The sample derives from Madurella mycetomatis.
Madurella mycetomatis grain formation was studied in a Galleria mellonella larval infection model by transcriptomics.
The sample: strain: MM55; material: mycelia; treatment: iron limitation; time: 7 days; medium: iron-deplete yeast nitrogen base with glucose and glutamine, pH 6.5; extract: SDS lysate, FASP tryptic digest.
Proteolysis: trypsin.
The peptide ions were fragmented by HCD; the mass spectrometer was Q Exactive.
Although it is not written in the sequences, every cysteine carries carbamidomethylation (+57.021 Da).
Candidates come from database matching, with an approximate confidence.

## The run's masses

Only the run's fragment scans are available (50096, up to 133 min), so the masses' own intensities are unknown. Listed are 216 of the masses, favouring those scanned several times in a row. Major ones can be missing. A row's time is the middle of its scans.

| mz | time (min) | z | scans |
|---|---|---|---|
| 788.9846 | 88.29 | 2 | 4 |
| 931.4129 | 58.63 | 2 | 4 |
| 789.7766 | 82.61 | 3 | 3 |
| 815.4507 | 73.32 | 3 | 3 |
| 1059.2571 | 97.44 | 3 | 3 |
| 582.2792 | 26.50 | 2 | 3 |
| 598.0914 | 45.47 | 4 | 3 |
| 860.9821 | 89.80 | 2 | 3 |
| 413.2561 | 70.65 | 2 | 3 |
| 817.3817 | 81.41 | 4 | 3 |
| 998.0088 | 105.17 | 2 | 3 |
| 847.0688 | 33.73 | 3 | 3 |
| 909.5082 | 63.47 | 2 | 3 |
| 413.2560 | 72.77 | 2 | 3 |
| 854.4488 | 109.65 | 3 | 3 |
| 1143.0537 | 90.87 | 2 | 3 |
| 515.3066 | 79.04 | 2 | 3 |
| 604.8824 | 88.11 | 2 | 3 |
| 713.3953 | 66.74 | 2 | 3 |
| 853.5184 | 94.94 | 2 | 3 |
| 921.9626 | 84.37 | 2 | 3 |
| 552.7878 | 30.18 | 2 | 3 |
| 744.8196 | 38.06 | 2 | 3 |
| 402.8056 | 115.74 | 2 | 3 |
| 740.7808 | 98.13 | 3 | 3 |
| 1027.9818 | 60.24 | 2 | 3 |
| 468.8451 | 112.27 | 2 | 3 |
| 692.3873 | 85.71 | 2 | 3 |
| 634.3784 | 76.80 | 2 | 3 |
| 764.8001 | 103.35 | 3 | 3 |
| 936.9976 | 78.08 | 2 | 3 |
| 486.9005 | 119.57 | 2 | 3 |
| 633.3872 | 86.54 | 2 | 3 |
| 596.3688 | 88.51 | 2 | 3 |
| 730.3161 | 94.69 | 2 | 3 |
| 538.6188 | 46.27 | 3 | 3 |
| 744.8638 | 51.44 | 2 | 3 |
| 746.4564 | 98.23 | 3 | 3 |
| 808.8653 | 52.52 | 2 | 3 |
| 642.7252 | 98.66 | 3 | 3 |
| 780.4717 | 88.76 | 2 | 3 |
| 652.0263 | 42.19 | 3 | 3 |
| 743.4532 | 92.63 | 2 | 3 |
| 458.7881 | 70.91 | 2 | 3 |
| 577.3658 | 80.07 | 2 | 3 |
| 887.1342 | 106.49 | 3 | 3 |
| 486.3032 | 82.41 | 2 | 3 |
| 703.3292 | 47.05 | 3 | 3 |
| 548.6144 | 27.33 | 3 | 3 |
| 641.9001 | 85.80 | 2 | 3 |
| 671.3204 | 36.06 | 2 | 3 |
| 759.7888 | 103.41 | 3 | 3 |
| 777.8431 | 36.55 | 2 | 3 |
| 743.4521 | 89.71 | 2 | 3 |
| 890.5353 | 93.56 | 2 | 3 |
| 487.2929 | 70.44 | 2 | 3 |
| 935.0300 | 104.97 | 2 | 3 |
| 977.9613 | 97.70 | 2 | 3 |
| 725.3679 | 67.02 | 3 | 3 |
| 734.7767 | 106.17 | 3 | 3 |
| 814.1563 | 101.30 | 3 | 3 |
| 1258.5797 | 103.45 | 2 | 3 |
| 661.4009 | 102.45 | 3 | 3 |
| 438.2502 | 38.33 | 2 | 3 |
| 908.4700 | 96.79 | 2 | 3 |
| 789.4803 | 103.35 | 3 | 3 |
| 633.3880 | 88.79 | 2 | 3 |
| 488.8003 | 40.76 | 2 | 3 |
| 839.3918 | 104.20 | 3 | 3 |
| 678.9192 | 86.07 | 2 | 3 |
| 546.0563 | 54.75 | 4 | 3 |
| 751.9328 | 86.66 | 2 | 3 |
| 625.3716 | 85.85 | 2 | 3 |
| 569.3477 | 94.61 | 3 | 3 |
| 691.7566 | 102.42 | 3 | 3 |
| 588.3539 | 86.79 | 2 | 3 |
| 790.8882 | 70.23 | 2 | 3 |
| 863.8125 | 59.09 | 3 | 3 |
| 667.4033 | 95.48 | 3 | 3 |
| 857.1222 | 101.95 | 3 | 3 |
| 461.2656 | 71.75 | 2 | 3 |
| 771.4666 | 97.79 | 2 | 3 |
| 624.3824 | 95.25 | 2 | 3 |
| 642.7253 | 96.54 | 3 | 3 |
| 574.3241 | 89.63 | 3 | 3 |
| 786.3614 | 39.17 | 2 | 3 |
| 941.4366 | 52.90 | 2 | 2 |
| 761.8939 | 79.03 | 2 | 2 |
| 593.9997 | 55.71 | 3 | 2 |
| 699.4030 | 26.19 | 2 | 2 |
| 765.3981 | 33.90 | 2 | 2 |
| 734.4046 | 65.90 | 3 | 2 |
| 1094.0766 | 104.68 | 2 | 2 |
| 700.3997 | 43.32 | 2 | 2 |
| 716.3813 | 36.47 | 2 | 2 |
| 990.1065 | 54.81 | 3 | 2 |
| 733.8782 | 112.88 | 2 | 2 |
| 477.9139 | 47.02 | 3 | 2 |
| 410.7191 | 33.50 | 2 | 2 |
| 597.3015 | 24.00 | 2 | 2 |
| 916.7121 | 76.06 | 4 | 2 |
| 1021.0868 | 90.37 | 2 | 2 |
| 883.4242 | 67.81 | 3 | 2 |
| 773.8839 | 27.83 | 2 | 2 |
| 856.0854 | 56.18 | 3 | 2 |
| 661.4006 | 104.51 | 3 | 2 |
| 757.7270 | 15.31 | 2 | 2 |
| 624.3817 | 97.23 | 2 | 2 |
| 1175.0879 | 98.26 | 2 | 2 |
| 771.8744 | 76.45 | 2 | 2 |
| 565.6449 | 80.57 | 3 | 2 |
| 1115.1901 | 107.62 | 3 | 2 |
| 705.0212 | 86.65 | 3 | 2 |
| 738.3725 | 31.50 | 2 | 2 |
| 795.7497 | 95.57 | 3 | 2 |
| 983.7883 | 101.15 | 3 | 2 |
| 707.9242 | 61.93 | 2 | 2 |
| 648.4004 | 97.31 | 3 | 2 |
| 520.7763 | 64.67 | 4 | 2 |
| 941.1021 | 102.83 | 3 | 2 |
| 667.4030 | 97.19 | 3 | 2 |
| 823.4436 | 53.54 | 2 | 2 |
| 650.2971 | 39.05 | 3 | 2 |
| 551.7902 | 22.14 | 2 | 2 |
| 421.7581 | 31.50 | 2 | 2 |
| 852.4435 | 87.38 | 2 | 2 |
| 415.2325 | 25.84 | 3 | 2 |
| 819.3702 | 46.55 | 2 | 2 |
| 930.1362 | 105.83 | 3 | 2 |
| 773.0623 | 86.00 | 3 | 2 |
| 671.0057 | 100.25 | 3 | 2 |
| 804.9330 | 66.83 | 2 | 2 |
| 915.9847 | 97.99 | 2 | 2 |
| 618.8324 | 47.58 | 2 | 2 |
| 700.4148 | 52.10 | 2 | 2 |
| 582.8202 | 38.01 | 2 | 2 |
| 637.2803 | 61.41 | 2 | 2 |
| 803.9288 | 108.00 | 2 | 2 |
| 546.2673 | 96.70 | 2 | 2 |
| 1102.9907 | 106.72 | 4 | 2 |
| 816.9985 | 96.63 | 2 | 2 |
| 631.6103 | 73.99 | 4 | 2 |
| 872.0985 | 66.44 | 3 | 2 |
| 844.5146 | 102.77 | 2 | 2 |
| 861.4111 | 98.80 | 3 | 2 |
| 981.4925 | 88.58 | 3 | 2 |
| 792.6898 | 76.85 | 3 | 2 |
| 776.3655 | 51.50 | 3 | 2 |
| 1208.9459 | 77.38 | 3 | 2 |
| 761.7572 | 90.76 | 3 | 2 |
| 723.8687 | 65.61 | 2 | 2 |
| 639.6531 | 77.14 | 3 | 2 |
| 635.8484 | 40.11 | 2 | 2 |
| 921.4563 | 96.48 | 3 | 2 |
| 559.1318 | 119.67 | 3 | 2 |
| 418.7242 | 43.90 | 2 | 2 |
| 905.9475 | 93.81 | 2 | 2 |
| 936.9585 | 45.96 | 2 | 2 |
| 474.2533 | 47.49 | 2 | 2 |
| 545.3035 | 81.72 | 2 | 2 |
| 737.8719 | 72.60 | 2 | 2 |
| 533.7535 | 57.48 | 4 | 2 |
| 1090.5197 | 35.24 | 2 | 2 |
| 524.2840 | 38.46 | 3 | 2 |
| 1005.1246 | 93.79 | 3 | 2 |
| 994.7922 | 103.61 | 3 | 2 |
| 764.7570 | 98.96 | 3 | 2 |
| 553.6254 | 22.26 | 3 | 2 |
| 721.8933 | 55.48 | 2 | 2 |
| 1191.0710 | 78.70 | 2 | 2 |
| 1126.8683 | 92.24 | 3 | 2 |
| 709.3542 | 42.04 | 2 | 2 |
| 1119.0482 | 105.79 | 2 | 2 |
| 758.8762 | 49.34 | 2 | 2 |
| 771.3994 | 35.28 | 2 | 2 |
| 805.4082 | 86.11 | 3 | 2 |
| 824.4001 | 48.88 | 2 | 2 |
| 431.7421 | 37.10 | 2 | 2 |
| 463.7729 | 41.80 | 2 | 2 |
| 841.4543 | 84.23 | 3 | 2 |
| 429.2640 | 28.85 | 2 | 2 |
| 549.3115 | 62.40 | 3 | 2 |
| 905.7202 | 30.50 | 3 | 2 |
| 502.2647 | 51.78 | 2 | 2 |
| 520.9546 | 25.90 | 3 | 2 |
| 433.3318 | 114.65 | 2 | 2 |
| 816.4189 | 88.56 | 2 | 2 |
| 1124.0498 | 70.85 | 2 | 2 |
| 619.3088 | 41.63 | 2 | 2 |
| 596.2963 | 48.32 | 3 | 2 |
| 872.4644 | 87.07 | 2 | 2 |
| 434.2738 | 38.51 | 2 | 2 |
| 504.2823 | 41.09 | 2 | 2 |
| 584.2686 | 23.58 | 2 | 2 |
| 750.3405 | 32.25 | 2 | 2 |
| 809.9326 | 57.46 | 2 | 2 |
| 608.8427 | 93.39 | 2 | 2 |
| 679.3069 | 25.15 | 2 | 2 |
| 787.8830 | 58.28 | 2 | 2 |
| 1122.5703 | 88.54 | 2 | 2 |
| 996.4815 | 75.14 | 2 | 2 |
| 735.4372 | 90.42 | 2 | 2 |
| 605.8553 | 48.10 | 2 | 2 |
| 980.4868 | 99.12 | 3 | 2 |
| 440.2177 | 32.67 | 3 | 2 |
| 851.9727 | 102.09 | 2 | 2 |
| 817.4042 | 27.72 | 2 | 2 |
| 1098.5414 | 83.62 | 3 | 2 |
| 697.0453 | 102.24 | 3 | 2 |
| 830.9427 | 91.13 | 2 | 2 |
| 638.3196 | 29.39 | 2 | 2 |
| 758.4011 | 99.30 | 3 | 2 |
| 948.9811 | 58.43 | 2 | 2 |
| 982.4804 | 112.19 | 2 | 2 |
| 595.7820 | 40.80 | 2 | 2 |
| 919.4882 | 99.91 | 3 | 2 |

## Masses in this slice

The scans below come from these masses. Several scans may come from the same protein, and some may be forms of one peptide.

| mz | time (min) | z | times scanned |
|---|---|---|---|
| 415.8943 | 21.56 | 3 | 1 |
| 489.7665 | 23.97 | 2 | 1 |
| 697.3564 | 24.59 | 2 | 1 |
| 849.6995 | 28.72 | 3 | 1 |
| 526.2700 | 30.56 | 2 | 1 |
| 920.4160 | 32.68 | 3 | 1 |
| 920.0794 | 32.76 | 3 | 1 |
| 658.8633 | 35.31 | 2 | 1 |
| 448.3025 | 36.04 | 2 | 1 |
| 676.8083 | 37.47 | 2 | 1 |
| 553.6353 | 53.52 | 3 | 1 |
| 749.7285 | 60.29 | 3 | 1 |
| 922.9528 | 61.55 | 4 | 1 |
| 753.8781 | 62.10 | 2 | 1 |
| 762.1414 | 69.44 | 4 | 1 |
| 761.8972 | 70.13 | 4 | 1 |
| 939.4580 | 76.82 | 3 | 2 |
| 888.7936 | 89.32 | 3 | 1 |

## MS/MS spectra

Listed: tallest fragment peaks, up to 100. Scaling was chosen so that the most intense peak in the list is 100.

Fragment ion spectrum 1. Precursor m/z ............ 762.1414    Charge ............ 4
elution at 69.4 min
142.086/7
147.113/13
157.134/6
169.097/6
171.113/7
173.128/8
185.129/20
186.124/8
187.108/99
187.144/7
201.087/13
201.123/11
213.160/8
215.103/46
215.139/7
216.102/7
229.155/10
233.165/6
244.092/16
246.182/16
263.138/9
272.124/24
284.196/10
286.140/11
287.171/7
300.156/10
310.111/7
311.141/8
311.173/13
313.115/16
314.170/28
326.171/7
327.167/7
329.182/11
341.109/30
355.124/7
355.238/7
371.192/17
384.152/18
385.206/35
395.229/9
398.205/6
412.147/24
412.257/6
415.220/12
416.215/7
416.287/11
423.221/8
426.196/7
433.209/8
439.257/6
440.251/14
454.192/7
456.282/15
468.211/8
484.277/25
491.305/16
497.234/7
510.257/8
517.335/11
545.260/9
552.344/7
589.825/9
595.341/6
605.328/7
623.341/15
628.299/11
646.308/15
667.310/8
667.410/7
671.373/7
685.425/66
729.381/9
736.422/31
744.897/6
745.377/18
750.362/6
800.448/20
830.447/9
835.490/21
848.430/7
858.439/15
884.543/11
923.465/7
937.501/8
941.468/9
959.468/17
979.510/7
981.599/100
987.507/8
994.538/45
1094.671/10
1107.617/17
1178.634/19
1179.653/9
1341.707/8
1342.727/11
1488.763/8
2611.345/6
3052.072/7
Labelled peaks:
- 147.113: y1
- 246.182: y2
- 416.287: y4
- 517.335: y5
- 685.425: y7
- 800.448: y8
- 937.501: y9
- 994.538: y10
- 1107.617: y11
- 1178.634: y12
- 589.825: y12++
- 1341.707: y13
- 671.373: y13++
- 1488.763: y14
- 744.897: y14++
- 987.507: y19++
- 215.103: b2
- 314.170: b3
- 415.220: b4
- 729.381: b7
- 959.468: b9
- 229.155: y2-NH3
- 667.410: y7-H2O
- 941.468: b9-H2O
- 628.299: b12-NH3++
- 187.108: a2
- 244.092: AN[Deamidated]G internal
- 286.140: N[Deamidated]GL internal
- 287.171: TGK internal
- 327.167: PATG internal
- 416.215: TGKE internal
- 433.209: N[Deamidated]GLF internal
- 440.251: PATGL internal
Plausible peptides: {"DVVTGKEETLEAN[Deamidated]GLFYAIGHDPATGLVK": "90%"}
Source protein: thioredoxin-disulfide reductase (NADPH) (MMYC01_205012, A0A175W129)

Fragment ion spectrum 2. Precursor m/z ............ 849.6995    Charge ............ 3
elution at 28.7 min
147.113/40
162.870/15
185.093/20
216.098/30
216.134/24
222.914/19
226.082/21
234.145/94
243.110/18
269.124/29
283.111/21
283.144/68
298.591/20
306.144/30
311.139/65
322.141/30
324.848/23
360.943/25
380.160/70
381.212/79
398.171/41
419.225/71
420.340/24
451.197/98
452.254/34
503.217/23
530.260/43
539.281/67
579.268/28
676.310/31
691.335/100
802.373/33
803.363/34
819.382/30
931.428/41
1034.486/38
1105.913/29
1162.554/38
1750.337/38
Labelled peaks:
- 147.113: y1
- 234.145: y2
- 419.225: y5
- 691.335: y8
- 1034.486: y11
- 1162.554: y13
- 322.141: b3
- 216.134: y2-H2O
- 530.260: y6-NH3
- 802.373: y9-NH3
- 216.098: GAS internal
- 243.110: QGG internal
Plausible peptides: {"TGYGAQGGEDGGGFMGASQQGSQGGASK": "90%"}
Source protein: Replication factor A protein 2 (MMYC01_205912, A0A175W2E2)

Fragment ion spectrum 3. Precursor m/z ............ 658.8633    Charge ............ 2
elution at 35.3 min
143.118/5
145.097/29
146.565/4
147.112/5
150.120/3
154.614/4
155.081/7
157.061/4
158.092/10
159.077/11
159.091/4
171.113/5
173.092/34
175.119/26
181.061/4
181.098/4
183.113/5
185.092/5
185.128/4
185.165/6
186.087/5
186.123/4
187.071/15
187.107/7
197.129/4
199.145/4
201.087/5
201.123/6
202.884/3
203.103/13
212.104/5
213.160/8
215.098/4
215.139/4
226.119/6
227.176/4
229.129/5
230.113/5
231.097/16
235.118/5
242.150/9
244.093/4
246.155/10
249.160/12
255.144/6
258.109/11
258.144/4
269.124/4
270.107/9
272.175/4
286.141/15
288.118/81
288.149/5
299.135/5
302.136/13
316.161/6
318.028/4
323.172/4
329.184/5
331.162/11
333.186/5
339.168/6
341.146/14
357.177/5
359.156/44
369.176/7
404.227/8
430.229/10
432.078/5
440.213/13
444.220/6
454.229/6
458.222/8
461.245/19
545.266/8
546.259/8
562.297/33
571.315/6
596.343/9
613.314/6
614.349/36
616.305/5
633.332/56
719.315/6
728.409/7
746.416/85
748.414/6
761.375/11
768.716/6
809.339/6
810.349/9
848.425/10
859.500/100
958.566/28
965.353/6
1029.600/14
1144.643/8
Labelled peaks:
- 175.119: y1
- 246.155: y2
- 333.186: y3
- 404.227: y4
- 461.245: y5
- 562.297: y6
- 633.332: y7
- 746.416: y8
- 859.500: y9
- 958.566: y10
- 1029.600: y11
- 1144.643: y12
- 173.092: b2
- 288.118: b3
- 359.156: b4
- 458.222: b5
- 571.315: b6
- 158.092: y1-NH3
- 229.129: y2-NH3
- 316.161: y3-NH3
- 444.220: y5-NH3
- 545.266: y6-NH3
- 616.305: y7-NH3
- 728.409: y8-H2O
- 155.081: b2-H2O
- 270.107: b3-H2O
- 341.146: b4-H2O
- 440.213: b5-H2O
- 145.097: a2
- 331.162: a4
- 430.229: a5
- 143.118: AV-CO internal
- 159.077: TG internal
- 171.113: AV internal
- 185.128: LA internal
- 185.165: VI-CO internal
- 187.071: AD internal
- 212.104: ATG-H2O internal
- 213.160: VI internal
- 227.176: IL internal
- 230.113: ATG internal
- 258.109: ADA internal
- 286.141: DAV internal
- 357.177: ADAV internal
Plausible peptides: {"TADAVILATGASAR": "99%"}
Source protein: thioredoxin-disulfide reductase (NADPH) (MMYC01_205012, A0A175W129)

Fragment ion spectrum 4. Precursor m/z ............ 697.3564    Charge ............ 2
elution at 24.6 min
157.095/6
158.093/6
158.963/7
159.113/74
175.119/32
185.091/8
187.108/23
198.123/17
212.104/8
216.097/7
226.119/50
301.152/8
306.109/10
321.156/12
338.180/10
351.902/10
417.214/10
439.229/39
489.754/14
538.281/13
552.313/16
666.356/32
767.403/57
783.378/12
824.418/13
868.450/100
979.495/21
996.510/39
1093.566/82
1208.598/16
Labelled peaks:
- 175.119: y1
- 338.180: y2
- 439.229: y3
- 552.313: y4
- 666.356: y5
- 767.403: y6
- 868.450: y7
- 996.510: y8
- 1093.566: y9
- 187.108: b2
- 301.152: b3
- 158.093: y1-NH3
- 321.156: y2-NH3
- 489.754: y8-H2O++
- 538.281: y9-H2O++
- 159.113: a2
- 198.123: PQ-CO internal
- 212.104: NP internal
- 216.097: TN internal
- 226.119: PQ internal
Plausible peptides: {"SVNPQTTNITYR": "99%"}
Source protein: Replication factor A protein 2 (MMYC01_205912, A0A175W2E2)

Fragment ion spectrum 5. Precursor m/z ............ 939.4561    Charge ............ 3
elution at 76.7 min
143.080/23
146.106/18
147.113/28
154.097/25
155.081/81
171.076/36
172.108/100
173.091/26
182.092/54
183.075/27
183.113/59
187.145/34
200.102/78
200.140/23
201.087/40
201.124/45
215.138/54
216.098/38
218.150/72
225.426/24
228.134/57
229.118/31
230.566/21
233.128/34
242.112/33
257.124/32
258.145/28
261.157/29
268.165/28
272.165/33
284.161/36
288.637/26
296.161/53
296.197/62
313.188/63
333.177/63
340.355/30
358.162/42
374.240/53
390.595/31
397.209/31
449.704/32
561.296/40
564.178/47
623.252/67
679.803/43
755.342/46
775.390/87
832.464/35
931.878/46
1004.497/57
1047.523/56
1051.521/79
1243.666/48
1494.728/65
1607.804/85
Labelled peaks:
- 147.113: y1
- 218.150: y2
- 333.177: y3
- 775.390: y7
- 1051.521: y9
- 1494.728: y13
- 1607.804: y14
- 200.102: b2
- 313.188: b3
- 200.140: y2-H2O
- 201.124: y2-NH3
- 182.092: b2-H2O
- 183.075: b2-NH3
- 296.161: b3-NH3
- 397.209: b4-NH3
- 172.108: a2
- 216.098: SAG internal
- 358.162: LED internal
Plausible peptides: {"QAITSAGSGCMAALDAEKYLAELEDAK as its M+3 isotope": "90%"}
Source protein: thioredoxin-disulfide reductase (NADPH) (MMYC01_205012, A0A175W129)

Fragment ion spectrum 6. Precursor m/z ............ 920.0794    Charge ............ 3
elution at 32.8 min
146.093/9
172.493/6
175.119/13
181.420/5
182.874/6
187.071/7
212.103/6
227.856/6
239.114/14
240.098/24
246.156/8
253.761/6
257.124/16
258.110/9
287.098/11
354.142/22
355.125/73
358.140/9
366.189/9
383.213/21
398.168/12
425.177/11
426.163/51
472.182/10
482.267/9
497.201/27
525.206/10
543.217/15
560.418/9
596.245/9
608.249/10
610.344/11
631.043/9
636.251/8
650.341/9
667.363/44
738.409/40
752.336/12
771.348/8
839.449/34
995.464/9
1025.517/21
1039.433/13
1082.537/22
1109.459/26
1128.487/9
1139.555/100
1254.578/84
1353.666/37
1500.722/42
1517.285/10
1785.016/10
Labelled peaks:
- 175.119: y1
- 246.156: y2
- 383.213: y3
- 610.344: y6
- 667.363: y7
- 738.409: y8
- 839.449: y9
- 1025.517: y11
- 1082.537: y12
- 1139.555: y13
- 1254.578: y14
- 1353.666: y15
- 1500.722: y16
- 257.124: b2
- 366.189: y3-NH3
- 650.341: y7-NH3
- 239.114: b2-H2O
- 240.098: b2-NH3
- 354.142: b3-H2O
- 355.125: b3-NH3
- 425.177: b4-H2O
- 426.163: b4-NH3
- 497.201: b5-NH3
- 752.336: b9-H2O
- 1109.459: b14-H2O
- 187.071: DA internal
- 258.110: DAA internal
- 287.098: GGGD internal
Plausible peptides: {"QQDAAAGGAGGGDAMFVDGGGETAGGAVHAR": "90%"}
Source protein: Replication factor A protein 2 (MMYC01_205912, A0A175W2E2)

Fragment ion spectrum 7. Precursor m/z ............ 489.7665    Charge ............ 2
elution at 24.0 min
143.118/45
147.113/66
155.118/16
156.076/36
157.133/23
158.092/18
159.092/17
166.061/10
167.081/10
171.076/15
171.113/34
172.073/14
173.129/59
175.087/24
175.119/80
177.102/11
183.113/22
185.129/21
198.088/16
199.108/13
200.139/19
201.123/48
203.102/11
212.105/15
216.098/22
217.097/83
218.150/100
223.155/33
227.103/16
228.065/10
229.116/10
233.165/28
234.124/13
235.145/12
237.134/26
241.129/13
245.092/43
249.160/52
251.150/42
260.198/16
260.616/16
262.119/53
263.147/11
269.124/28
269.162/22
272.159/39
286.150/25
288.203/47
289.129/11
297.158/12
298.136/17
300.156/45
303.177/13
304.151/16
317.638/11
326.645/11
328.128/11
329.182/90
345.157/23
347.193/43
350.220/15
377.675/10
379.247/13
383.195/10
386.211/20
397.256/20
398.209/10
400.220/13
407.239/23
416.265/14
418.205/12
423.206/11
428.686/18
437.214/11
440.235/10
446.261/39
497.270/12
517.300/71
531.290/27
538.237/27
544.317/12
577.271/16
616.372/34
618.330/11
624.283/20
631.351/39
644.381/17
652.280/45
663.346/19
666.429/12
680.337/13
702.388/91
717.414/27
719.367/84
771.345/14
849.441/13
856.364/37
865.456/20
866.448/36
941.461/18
Labelled peaks:
- 147.113: y1
- 218.150: y2
- 347.193: y3
- 446.261: y4
- 517.300: y5
- 616.372: y6
- 717.414: y7
- 262.119: b2
- 200.139: y2-H2O
- 201.123: y2-NH3
- 329.182: y3-H2O
- 245.092: b2-NH3
- 345.157: b3-H2O
- 234.124: a2
- 272.159: TVA internal
- 300.156: AVE internal
Plausible peptides: {"FNTVAVEAK": "99%"}
Source protein: thioredoxin-disulfide reductase (NADPH) (MMYC01_205012, A0A175W129)
Looks chimeric with: ERHDGGFGIVHLK (3+, m/z 488.93): y2 260.198, b2 286.150, y3 397.256, b4 538.237, b6 652.280, y6 666.429, b8 856.364

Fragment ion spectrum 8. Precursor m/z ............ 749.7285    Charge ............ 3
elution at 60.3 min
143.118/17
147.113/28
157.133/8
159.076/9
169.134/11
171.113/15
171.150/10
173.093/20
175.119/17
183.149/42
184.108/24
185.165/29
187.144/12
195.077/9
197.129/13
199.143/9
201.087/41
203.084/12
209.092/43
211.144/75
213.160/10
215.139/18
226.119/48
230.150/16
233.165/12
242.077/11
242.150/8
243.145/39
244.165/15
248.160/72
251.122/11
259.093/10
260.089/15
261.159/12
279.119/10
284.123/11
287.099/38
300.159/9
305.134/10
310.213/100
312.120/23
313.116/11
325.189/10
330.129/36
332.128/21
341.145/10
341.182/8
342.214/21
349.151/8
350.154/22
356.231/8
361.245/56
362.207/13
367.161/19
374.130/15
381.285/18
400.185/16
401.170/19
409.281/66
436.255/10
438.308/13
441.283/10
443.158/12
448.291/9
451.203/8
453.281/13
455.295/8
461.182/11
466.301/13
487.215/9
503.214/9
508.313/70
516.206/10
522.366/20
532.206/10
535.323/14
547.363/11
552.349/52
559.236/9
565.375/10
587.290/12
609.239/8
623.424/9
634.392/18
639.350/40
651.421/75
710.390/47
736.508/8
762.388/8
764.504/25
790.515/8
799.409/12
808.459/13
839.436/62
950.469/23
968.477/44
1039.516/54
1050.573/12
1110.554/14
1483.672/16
Labelled peaks:
- 147.113: y1
- 248.160: y2
- 361.245: y3
- 508.313: y4
- 639.350: y5
- 710.390: y6
- 839.436: y7
- 968.477: y8
- 1039.516: y9
- 1110.554: y10
- 1483.672: y15
- 243.145: b2
- 453.281: b4
- 552.349: b5
- 651.421: b6
- 764.504: b7
- 230.150: y2-H2O
- 950.469: y8-H2O
- 226.119: b2-NH3
- 436.255: b4-NH3
- 535.323: b5-NH3
- 634.392: b6-NH3
- 623.424: a6
- 736.508: a7
- 242.077: GDS-H2O internal
- 260.089: GDS internal
- 287.099: GGGD internal
- 310.213: PLV internal
- 312.120: AEE-H2O internal
- 330.129: AEE internal
- 332.128: EAM internal
- 350.154: AMF internal
- 362.207: FLT internal
- 401.170: AAEE internal
- 409.281: PLVV internal
- 438.308: KPLV internal
- 522.366: PLVVI internal
Plausible peptides: {"NKPLVVIGGGDSAAEEAMFLTK": "99%"}
Source protein: thioredoxin-disulfide reductase (NADPH) (MMYC01_205012, A0A175W129)

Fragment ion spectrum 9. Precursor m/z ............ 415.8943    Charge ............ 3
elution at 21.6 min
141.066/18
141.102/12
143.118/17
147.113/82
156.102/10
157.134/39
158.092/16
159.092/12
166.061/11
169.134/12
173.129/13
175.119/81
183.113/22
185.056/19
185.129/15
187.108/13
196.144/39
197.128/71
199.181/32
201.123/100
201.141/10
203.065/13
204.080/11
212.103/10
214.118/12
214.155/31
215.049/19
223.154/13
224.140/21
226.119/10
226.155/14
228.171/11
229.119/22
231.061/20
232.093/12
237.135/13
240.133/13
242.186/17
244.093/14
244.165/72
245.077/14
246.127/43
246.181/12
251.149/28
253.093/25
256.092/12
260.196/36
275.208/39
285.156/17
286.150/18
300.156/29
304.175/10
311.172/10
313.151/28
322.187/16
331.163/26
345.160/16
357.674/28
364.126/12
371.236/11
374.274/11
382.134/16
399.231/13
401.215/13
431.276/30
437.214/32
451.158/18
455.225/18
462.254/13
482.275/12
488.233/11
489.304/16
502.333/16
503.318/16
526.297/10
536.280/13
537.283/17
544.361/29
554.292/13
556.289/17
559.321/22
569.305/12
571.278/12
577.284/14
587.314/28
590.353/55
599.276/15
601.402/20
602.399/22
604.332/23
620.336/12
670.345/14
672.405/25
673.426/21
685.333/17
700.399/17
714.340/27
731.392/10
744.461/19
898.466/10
Labelled peaks:
- 147.113: y1
- 275.208: y2
- 374.274: y3
- 489.304: y4
- 673.426: y6
- 744.461: y7
- 229.119: b2
- 201.123: a2
Plausible peptides: {"LDDGTAAIDVKK": "95%"}
Source protein: Replication factor A protein 2 (MMYC01_205912, A0A175W2E2)

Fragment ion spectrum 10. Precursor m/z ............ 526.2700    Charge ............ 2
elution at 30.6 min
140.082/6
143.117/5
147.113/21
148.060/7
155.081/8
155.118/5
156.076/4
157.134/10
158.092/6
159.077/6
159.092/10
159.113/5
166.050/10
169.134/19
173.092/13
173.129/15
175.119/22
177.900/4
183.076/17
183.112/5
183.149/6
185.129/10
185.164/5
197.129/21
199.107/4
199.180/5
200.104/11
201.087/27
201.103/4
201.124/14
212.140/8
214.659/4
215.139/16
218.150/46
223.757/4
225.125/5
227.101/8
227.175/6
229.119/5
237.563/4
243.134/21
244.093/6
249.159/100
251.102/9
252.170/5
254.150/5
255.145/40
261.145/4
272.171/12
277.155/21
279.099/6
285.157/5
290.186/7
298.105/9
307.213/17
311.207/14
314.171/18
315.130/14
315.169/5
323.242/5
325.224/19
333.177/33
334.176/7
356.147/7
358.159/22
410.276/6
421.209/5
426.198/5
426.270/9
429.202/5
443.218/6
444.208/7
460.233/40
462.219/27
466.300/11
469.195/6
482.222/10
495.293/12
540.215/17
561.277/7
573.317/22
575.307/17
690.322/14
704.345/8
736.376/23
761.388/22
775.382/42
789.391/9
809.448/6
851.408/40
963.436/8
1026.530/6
Labelled peaks:
- 147.113: y1
- 218.150: y2
- 333.177: y3
- 462.219: y4
- 575.307: y5
- 704.345: y6
- 775.382: y7
- 277.155: b2
- 201.124: y2-NH3
- 315.169: y3-H2O
- 444.208: y4-H2O
- 249.159: a2
- 314.171: LAE internal
- 358.159: LED internal
Plausible peptides: {"YLAELEDAK": "99%"}
Source protein: thioredoxin-disulfide reductase (NADPH) (MMYC01_205012, A0A175W129)

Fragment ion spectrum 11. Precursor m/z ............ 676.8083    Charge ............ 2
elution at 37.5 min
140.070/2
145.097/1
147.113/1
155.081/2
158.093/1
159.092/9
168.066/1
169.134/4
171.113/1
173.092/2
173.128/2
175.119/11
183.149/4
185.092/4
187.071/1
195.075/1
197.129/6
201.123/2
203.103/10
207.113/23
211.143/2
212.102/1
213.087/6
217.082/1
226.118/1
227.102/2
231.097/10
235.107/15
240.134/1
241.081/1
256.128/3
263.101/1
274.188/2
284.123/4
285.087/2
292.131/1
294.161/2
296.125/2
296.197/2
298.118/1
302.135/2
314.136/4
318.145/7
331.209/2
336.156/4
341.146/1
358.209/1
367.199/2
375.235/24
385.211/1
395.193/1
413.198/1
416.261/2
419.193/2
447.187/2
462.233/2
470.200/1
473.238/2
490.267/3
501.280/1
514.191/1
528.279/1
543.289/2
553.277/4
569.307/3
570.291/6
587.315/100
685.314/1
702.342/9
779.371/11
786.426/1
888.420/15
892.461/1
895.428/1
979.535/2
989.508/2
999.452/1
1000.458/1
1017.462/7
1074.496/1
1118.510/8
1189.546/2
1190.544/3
Labelled peaks:
- 175.119: y1
- 274.188: y2
- 375.235: y3
- 490.267: y4
- 587.315: y5
- 294.161: y5++
- 702.342: y6
- 888.420: y7
- 1017.462: y8
- 1118.510: y9
- 1189.546: y10
- 235.107: b2
- 336.156: b3
- 158.093: y1-NH3
- 358.209: y3-NH3
- 473.238: y4-NH3
- 569.307: y5-H2O
- 570.291: y5-NH3
- 685.314: y6-NH3
- 999.452: y8-H2O
- 318.145: b3-H2O
- 447.187: b4-H2O
- 207.113: a2
- 145.097: AT-CO internal
- 155.081: AT-H2O internal
- 173.092: AT internal
- 173.128: TV-CO internal
- 185.092: DP-CO internal
- 201.123: TV internal
- 203.103: TE-CO internal
- 213.087: DP internal
- 217.082: DT internal
- 231.097: TE internal
- 284.123: ATE-H2O internal
- 296.125: PDT-H2O internal
- 302.135: ATE internal
- 314.136: PDT internal
- 514.191: WDPD internal
- 159.092: Imm-W
- 1000.458: y8-H2O M+1
- 1190.544: y10 M+1
Plausible peptides: {"YATEWDPDTVR": "99%"}
Source protein: thioredoxin-disulfide reductase (NADPH) (MMYC01_205012, A0A175W129)

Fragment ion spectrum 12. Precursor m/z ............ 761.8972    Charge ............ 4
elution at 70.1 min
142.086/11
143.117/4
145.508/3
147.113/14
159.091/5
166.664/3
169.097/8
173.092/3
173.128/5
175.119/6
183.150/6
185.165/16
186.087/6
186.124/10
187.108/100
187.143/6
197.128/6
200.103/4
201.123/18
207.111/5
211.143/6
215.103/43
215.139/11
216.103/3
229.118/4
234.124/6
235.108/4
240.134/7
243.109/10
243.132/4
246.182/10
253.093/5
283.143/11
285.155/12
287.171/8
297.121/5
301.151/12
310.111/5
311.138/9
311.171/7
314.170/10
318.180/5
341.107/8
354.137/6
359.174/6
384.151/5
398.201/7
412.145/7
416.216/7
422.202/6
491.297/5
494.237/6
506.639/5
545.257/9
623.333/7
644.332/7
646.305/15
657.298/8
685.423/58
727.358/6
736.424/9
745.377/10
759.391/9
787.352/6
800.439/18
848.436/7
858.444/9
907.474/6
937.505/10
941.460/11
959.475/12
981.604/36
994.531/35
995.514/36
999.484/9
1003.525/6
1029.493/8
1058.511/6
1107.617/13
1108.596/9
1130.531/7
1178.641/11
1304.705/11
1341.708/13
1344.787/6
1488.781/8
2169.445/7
Against scan 1, this peptide measures about 0.98 Da lighter. Recurring here: scan 1's y7, y8, y9, y10, y11, y12, y13 and y14.
Labelled peaks:
- 147.113: y1
- 246.182: y2
- 685.423: y7
- 800.439: y8
- 937.505: y9
- 994.531: y10
- 1107.617: y11
- 1178.641: y12
- 1341.708: y13
- 1488.781: y14
- 858.444: y24+++
- 215.103: b2
- 314.170: b3
- 959.475: b9
- 941.460: b9-H2O
- 187.108: a2
- 243.109: ANG internal
- 285.155: NGL internal
- 287.171: TGK internal
- 318.180: GLF internal
Plausible peptides: {"DVVTGKEETLEANGLFYAIGHDPATGLVK": "99%"}
Source protein: thioredoxin-disulfide reductase (NADPH) (MMYC01_205012, A0A175W129)

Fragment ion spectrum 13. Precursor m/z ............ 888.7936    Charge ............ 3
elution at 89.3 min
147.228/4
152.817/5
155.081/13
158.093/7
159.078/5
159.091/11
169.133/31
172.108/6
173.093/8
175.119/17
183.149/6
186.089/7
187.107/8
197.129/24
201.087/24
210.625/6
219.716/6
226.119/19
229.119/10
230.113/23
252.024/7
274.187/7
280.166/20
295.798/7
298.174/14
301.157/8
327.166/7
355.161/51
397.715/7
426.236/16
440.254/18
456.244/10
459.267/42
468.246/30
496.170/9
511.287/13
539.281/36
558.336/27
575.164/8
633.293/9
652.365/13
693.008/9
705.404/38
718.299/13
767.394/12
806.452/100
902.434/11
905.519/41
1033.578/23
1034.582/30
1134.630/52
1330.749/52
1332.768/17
Labelled peaks:
- 175.119: y1
- 274.187: y2
- 459.267: y4
- 558.336: y5
- 705.404: y6
- 806.452: y7
- 905.519: y8
- 1033.578: y9
- 1134.630: y10
- 1330.749: y12
- 201.087: b2
- 718.299: b7
- 902.434: b9
- 158.093: y1-NH3
- 173.093: a2
- 155.081: PG internal
- 169.133: PV-CO internal
- 186.089: GQ internal
- 197.129: PV internal
- 226.119: PGA internal
- 229.119: ID internal
- 230.113: TQ internal
- 280.166: PVT-H2O internal
- 298.174: PVT internal
- 355.161: PGAE internal
- 426.236: PVTQ internal
- 468.246: PGAEL internal
- 539.281: PGAELA internal
Plausible peptides: {"EAYPGAELAIDGFPVTQVTFVGQVR": "99%"}
Source protein: Replication factor A protein 2 (MMYC01_205912, A0A175W2E2)

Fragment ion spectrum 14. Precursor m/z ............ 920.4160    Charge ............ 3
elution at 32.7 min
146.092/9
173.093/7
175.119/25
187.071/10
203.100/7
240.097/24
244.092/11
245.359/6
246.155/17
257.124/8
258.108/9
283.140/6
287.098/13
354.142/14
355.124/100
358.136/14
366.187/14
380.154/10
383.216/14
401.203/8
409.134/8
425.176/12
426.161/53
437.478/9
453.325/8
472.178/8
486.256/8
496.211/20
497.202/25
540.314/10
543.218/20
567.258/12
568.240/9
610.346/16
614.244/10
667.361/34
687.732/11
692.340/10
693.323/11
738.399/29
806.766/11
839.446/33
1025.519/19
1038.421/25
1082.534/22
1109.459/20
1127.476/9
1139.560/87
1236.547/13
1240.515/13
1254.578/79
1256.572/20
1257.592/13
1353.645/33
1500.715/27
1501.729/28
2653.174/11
Labelled peaks:
- 175.119: y1
- 246.155: y2
- 383.216: y3
- 610.346: y6
- 667.361: y7
- 738.399: y8
- 839.446: y9
- 1025.519: y11
- 1082.534: y12
- 1139.560: y13
- 1254.578: y14
- 1353.645: y15
- 1500.715: y16
- 257.124: b2
- 1127.476: b14
- 366.187: y3-NH3
- 240.097: b2-NH3
- 354.142: b3-H2O
- 355.124: b3-NH3
- 425.176: b4-H2O
- 426.161: b4-NH3
- 496.211: b5-H2O
- 497.202: b5-NH3
- 567.258: b6-H2O
- 568.240: b6-NH3
- 1038.421: b13-H2O
- 1109.459: b14-H2O
- 1240.515: b15-H2O
- 173.093: TA internal
- 187.071: DA internal
- 244.092: QD internal
- 258.108: DAA internal
- 287.098: GGGD internal
- 1501.729: y16 M+1
Plausible peptides: {"QQDAAAGGAGGGDAMFVDGGGETAGGAVHAR as its M+1 isotope": "99%"}
Source protein: Replication factor A protein 2 (MMYC01_205912, A0A175W2E2)

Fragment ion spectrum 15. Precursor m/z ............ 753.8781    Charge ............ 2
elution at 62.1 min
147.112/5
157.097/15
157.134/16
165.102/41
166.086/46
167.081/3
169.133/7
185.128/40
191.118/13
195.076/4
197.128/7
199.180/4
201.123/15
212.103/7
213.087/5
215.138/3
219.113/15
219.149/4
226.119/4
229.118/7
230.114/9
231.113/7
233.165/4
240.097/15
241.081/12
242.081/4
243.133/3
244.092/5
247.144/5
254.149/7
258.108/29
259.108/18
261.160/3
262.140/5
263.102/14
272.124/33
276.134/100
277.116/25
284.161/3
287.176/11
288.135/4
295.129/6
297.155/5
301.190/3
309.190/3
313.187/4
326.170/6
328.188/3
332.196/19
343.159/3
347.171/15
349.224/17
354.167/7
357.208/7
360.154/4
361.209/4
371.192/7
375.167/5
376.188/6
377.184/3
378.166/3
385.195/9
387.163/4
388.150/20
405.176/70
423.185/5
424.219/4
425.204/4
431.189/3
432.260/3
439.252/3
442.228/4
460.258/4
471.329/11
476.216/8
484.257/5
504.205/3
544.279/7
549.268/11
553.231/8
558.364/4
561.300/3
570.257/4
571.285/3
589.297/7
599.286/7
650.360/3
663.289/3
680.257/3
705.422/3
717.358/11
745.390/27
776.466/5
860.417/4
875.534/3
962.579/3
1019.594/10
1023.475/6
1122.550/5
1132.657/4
Labelled peaks:
- 147.112: y1
- 262.140: y2
- 361.209: y3
- 549.268: y5
- 745.390: y7
- 860.417: y8
- 1023.475: y9
- 1122.550: y10
- 157.097: b2
- 272.124: b3
Plausible peptides: {"GVDIVYDPVGMVDK": "90%"}
Source protein: thioredoxin-disulfide reductase (NADPH) (MMYC01_205012, A0A175W129)

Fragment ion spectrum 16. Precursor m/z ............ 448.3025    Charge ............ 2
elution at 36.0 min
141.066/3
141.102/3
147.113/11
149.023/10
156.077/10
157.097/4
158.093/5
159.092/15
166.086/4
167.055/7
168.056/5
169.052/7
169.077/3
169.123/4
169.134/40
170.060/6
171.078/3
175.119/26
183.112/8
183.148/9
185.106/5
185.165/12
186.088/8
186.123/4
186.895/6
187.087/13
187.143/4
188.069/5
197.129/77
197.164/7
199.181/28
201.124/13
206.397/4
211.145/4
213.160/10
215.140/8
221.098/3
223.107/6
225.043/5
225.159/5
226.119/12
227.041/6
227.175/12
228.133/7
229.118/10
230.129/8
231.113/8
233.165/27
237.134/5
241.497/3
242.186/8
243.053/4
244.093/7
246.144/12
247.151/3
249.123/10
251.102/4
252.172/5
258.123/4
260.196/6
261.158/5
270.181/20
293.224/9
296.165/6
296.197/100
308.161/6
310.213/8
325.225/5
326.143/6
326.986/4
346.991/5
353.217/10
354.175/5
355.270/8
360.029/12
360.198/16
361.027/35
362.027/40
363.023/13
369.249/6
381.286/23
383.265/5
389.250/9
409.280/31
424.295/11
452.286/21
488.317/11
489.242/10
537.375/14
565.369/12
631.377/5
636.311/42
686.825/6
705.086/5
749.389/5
Labelled peaks:
- 147.113: y1
- 197.129: b2
- 296.197: b3
- 353.217: b4
- 452.286: b5
- 565.369: b6
- 201.124: y2-NH3
- 169.134: a2
- 325.225: a4
- 424.295: a5
- 537.375: a6
- 270.181: GVI internal
- 369.249: VGVI internal
- 383.265: GVII internal
Plausible peptides: {"VPVGVIIAK": "90%"}
Source protein: Small subunit processome component 20 (MMYC01_202936, A0A175WAN1)

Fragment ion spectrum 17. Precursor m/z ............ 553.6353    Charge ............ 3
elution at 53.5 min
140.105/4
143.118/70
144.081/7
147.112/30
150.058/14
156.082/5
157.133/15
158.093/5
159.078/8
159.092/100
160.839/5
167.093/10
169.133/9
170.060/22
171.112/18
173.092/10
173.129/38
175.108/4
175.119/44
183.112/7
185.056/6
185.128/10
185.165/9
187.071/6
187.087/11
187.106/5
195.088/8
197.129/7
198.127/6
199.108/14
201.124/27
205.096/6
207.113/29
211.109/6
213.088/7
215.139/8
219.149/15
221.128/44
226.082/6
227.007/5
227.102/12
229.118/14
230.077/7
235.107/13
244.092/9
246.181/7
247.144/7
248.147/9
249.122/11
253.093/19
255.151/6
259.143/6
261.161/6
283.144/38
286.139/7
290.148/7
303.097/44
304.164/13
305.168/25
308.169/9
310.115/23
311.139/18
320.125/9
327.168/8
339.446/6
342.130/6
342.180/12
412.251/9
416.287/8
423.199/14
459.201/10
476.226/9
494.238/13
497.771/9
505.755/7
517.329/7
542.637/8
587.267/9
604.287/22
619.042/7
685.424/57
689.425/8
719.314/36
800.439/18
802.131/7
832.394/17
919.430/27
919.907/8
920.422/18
Relative to scan 12, this peptide measures about 1385.68 Da lighter. Shared peaks include that scan's y1, y2 and y7.
Labelled peaks:
- 147.112: y1
- 246.181: y2
- 416.287: y4
- 517.329: y5
- 685.424: y7
- 497.771: y10++
- 171.112: b2
- 143.118: a2
Plausible peptides: {"GLFYAIGHDPATGLVK": "85%"}
Source protein: thioredoxin-disulfide reductase (NADPH) (MMYC01_205012, A0A175W129)

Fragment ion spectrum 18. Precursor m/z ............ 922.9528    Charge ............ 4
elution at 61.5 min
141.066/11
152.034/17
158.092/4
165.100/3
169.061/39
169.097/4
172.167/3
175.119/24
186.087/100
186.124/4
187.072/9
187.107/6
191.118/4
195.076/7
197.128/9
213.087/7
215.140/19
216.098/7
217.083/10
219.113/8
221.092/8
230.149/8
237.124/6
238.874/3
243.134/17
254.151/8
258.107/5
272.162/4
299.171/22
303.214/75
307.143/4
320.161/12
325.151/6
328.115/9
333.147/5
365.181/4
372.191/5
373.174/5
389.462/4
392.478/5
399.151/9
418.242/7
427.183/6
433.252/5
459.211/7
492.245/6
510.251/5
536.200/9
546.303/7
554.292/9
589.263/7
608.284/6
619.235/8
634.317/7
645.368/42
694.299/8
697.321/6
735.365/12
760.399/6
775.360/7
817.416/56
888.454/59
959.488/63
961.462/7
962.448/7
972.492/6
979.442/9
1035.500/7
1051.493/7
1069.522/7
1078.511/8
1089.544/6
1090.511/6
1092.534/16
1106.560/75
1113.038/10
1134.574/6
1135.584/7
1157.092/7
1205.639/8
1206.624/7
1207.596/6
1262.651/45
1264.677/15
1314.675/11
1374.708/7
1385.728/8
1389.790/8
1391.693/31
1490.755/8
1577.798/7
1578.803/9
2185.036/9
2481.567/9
Labelled peaks:
- 175.119: y1
- 303.214: y2
- 418.242: y3
- 546.303: y4
- 645.368: y5
- 760.399: y6
- 817.416: y7
- 888.454: y8
- 959.488: y9
- 1106.560: y10
- 1205.639: y11
- 1262.651: y12
- 1391.693: y13
- 1490.755: y14
- 1577.798: y15
- 1092.534: y21++
- 186.087: b2
- 299.171: b3
- 372.191: y6-NH3++
- 1035.500: y20-NH3++
- 169.061: b2-NH3
- 697.321: b7-H2O
- 158.092: a2
- 169.097: SV-H2O internal
- 187.072: DA internal
- 187.107: SV internal
- 191.118: FA-CO internal
- 197.128: LT-H2O internal
- 215.140: LT internal
- 217.083: TD internal
- 219.113: FA internal
- 221.092: GY internal
- 230.149: TK internal
- 243.134: LE internal
- 258.107: AEG internal
- 320.161: GYV internal
- 373.174: SVEG internal
- 459.211: LETD internal
- 1578.803: y15 M+1
Plausible peptides: {"GQLETDAEGYVLTKPGSTYTSVEGVFAAGDVQDKR": "99%"}
Source protein: thioredoxin-disulfide reductase (NADPH) (MMYC01_205012, A0A175W129)

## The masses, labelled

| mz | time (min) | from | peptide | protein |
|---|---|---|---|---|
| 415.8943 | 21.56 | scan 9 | LDDGTAAIDVKK | Replication factor A protein 2 (A0A175W2E2) |
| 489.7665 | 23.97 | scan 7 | FNTVAVEAK | thioredoxin-disulfide reductase (NADPH) (A0A175W129) |
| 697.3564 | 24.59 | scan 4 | SVNPQTTNITYR | Replication factor A protein 2 (A0A175W2E2) |
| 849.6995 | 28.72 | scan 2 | TGYGAQGGEDGGGFMGASQQGSQGGASK | Replication factor A protein 2 (A0A175W2E2) |
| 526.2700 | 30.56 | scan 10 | YLAELEDAK | thioredoxin-disulfide reductase (NADPH) (A0A175W129) |
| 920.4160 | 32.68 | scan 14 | QQDAAAGGAGGGDAMFVDGGGETAGGAVHAR as its M+1 isotope | Replication factor A protein 2 (A0A175W2E2) |
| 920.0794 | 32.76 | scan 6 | QQDAAAGGAGGGDAMFVDGGGETAGGAVHAR | Replication factor A protein 2 (A0A175W2E2) |
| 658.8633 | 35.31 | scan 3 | TADAVILATGASAR | thioredoxin-disulfide reductase (NADPH) (A0A175W129) |
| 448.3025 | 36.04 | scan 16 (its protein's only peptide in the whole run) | VPVGVIIAK | Small subunit processome component 20 (A0A175WAN1) (rests on one peptide) |
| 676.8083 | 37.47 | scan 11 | YATEWDPDTVR | thioredoxin-disulfide reductase (NADPH) (A0A175W129) |
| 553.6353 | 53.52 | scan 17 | GLFYAIGHDPATGLVK | thioredoxin-disulfide reductase (NADPH) (A0A175W129) |
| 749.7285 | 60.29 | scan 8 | NKPLVVIGGGDSAAEEAMFLTK | thioredoxin-disulfide reductase (NADPH) (A0A175W129) |
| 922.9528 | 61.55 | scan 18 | GQLETDAEGYVLTKPGSTYTSVEGVFAAGDVQDKR | thioredoxin-disulfide reductase (NADPH) (A0A175W129) |
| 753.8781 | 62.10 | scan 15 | GVDIVYDPVGMVDK | thioredoxin-disulfide reductase (NADPH) (A0A175W129) |
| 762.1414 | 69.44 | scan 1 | DVVTGKEETLEAN[Deamidated]GLFYAIGHDPATGLVK | thioredoxin-disulfide reductase (NADPH) (A0A175W129) |
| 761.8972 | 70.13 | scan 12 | DVVTGKEETLEANGLFYAIGHDPATGLVK | thioredoxin-disulfide reductase (NADPH) (A0A175W129) |
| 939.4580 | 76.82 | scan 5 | QAITSAGSGCMAALDAEKYLAELEDAK as its M+3 isotope | thioredoxin-disulfide reductase (NADPH) (A0A175W129) |
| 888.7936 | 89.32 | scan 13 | EAYPGAELAIDGFPVTQVTFVGQVR | Replication factor A protein 2 (A0A175W2E2) |

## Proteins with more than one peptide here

- Scans 1, 3, 5, 7, 8, 10, 11, 12, 15, 17 and 18: 10 peptides of thioredoxin-disulfide reductase (NADPH) (MMYC01_205012, A0A175W129). These scans cover residues 211-224, 470-494, 524-545, 579-587, 601-664 and 667-693 of its 697 residues.
- Scans 2, 4, 6, 9, 13 and 14: 5 peptides of Replication factor A protein 2 (MMYC01_205912, A0A175W2E2). These scans cover residues 10-37, 57-105 and 177-207 of its 276 residues.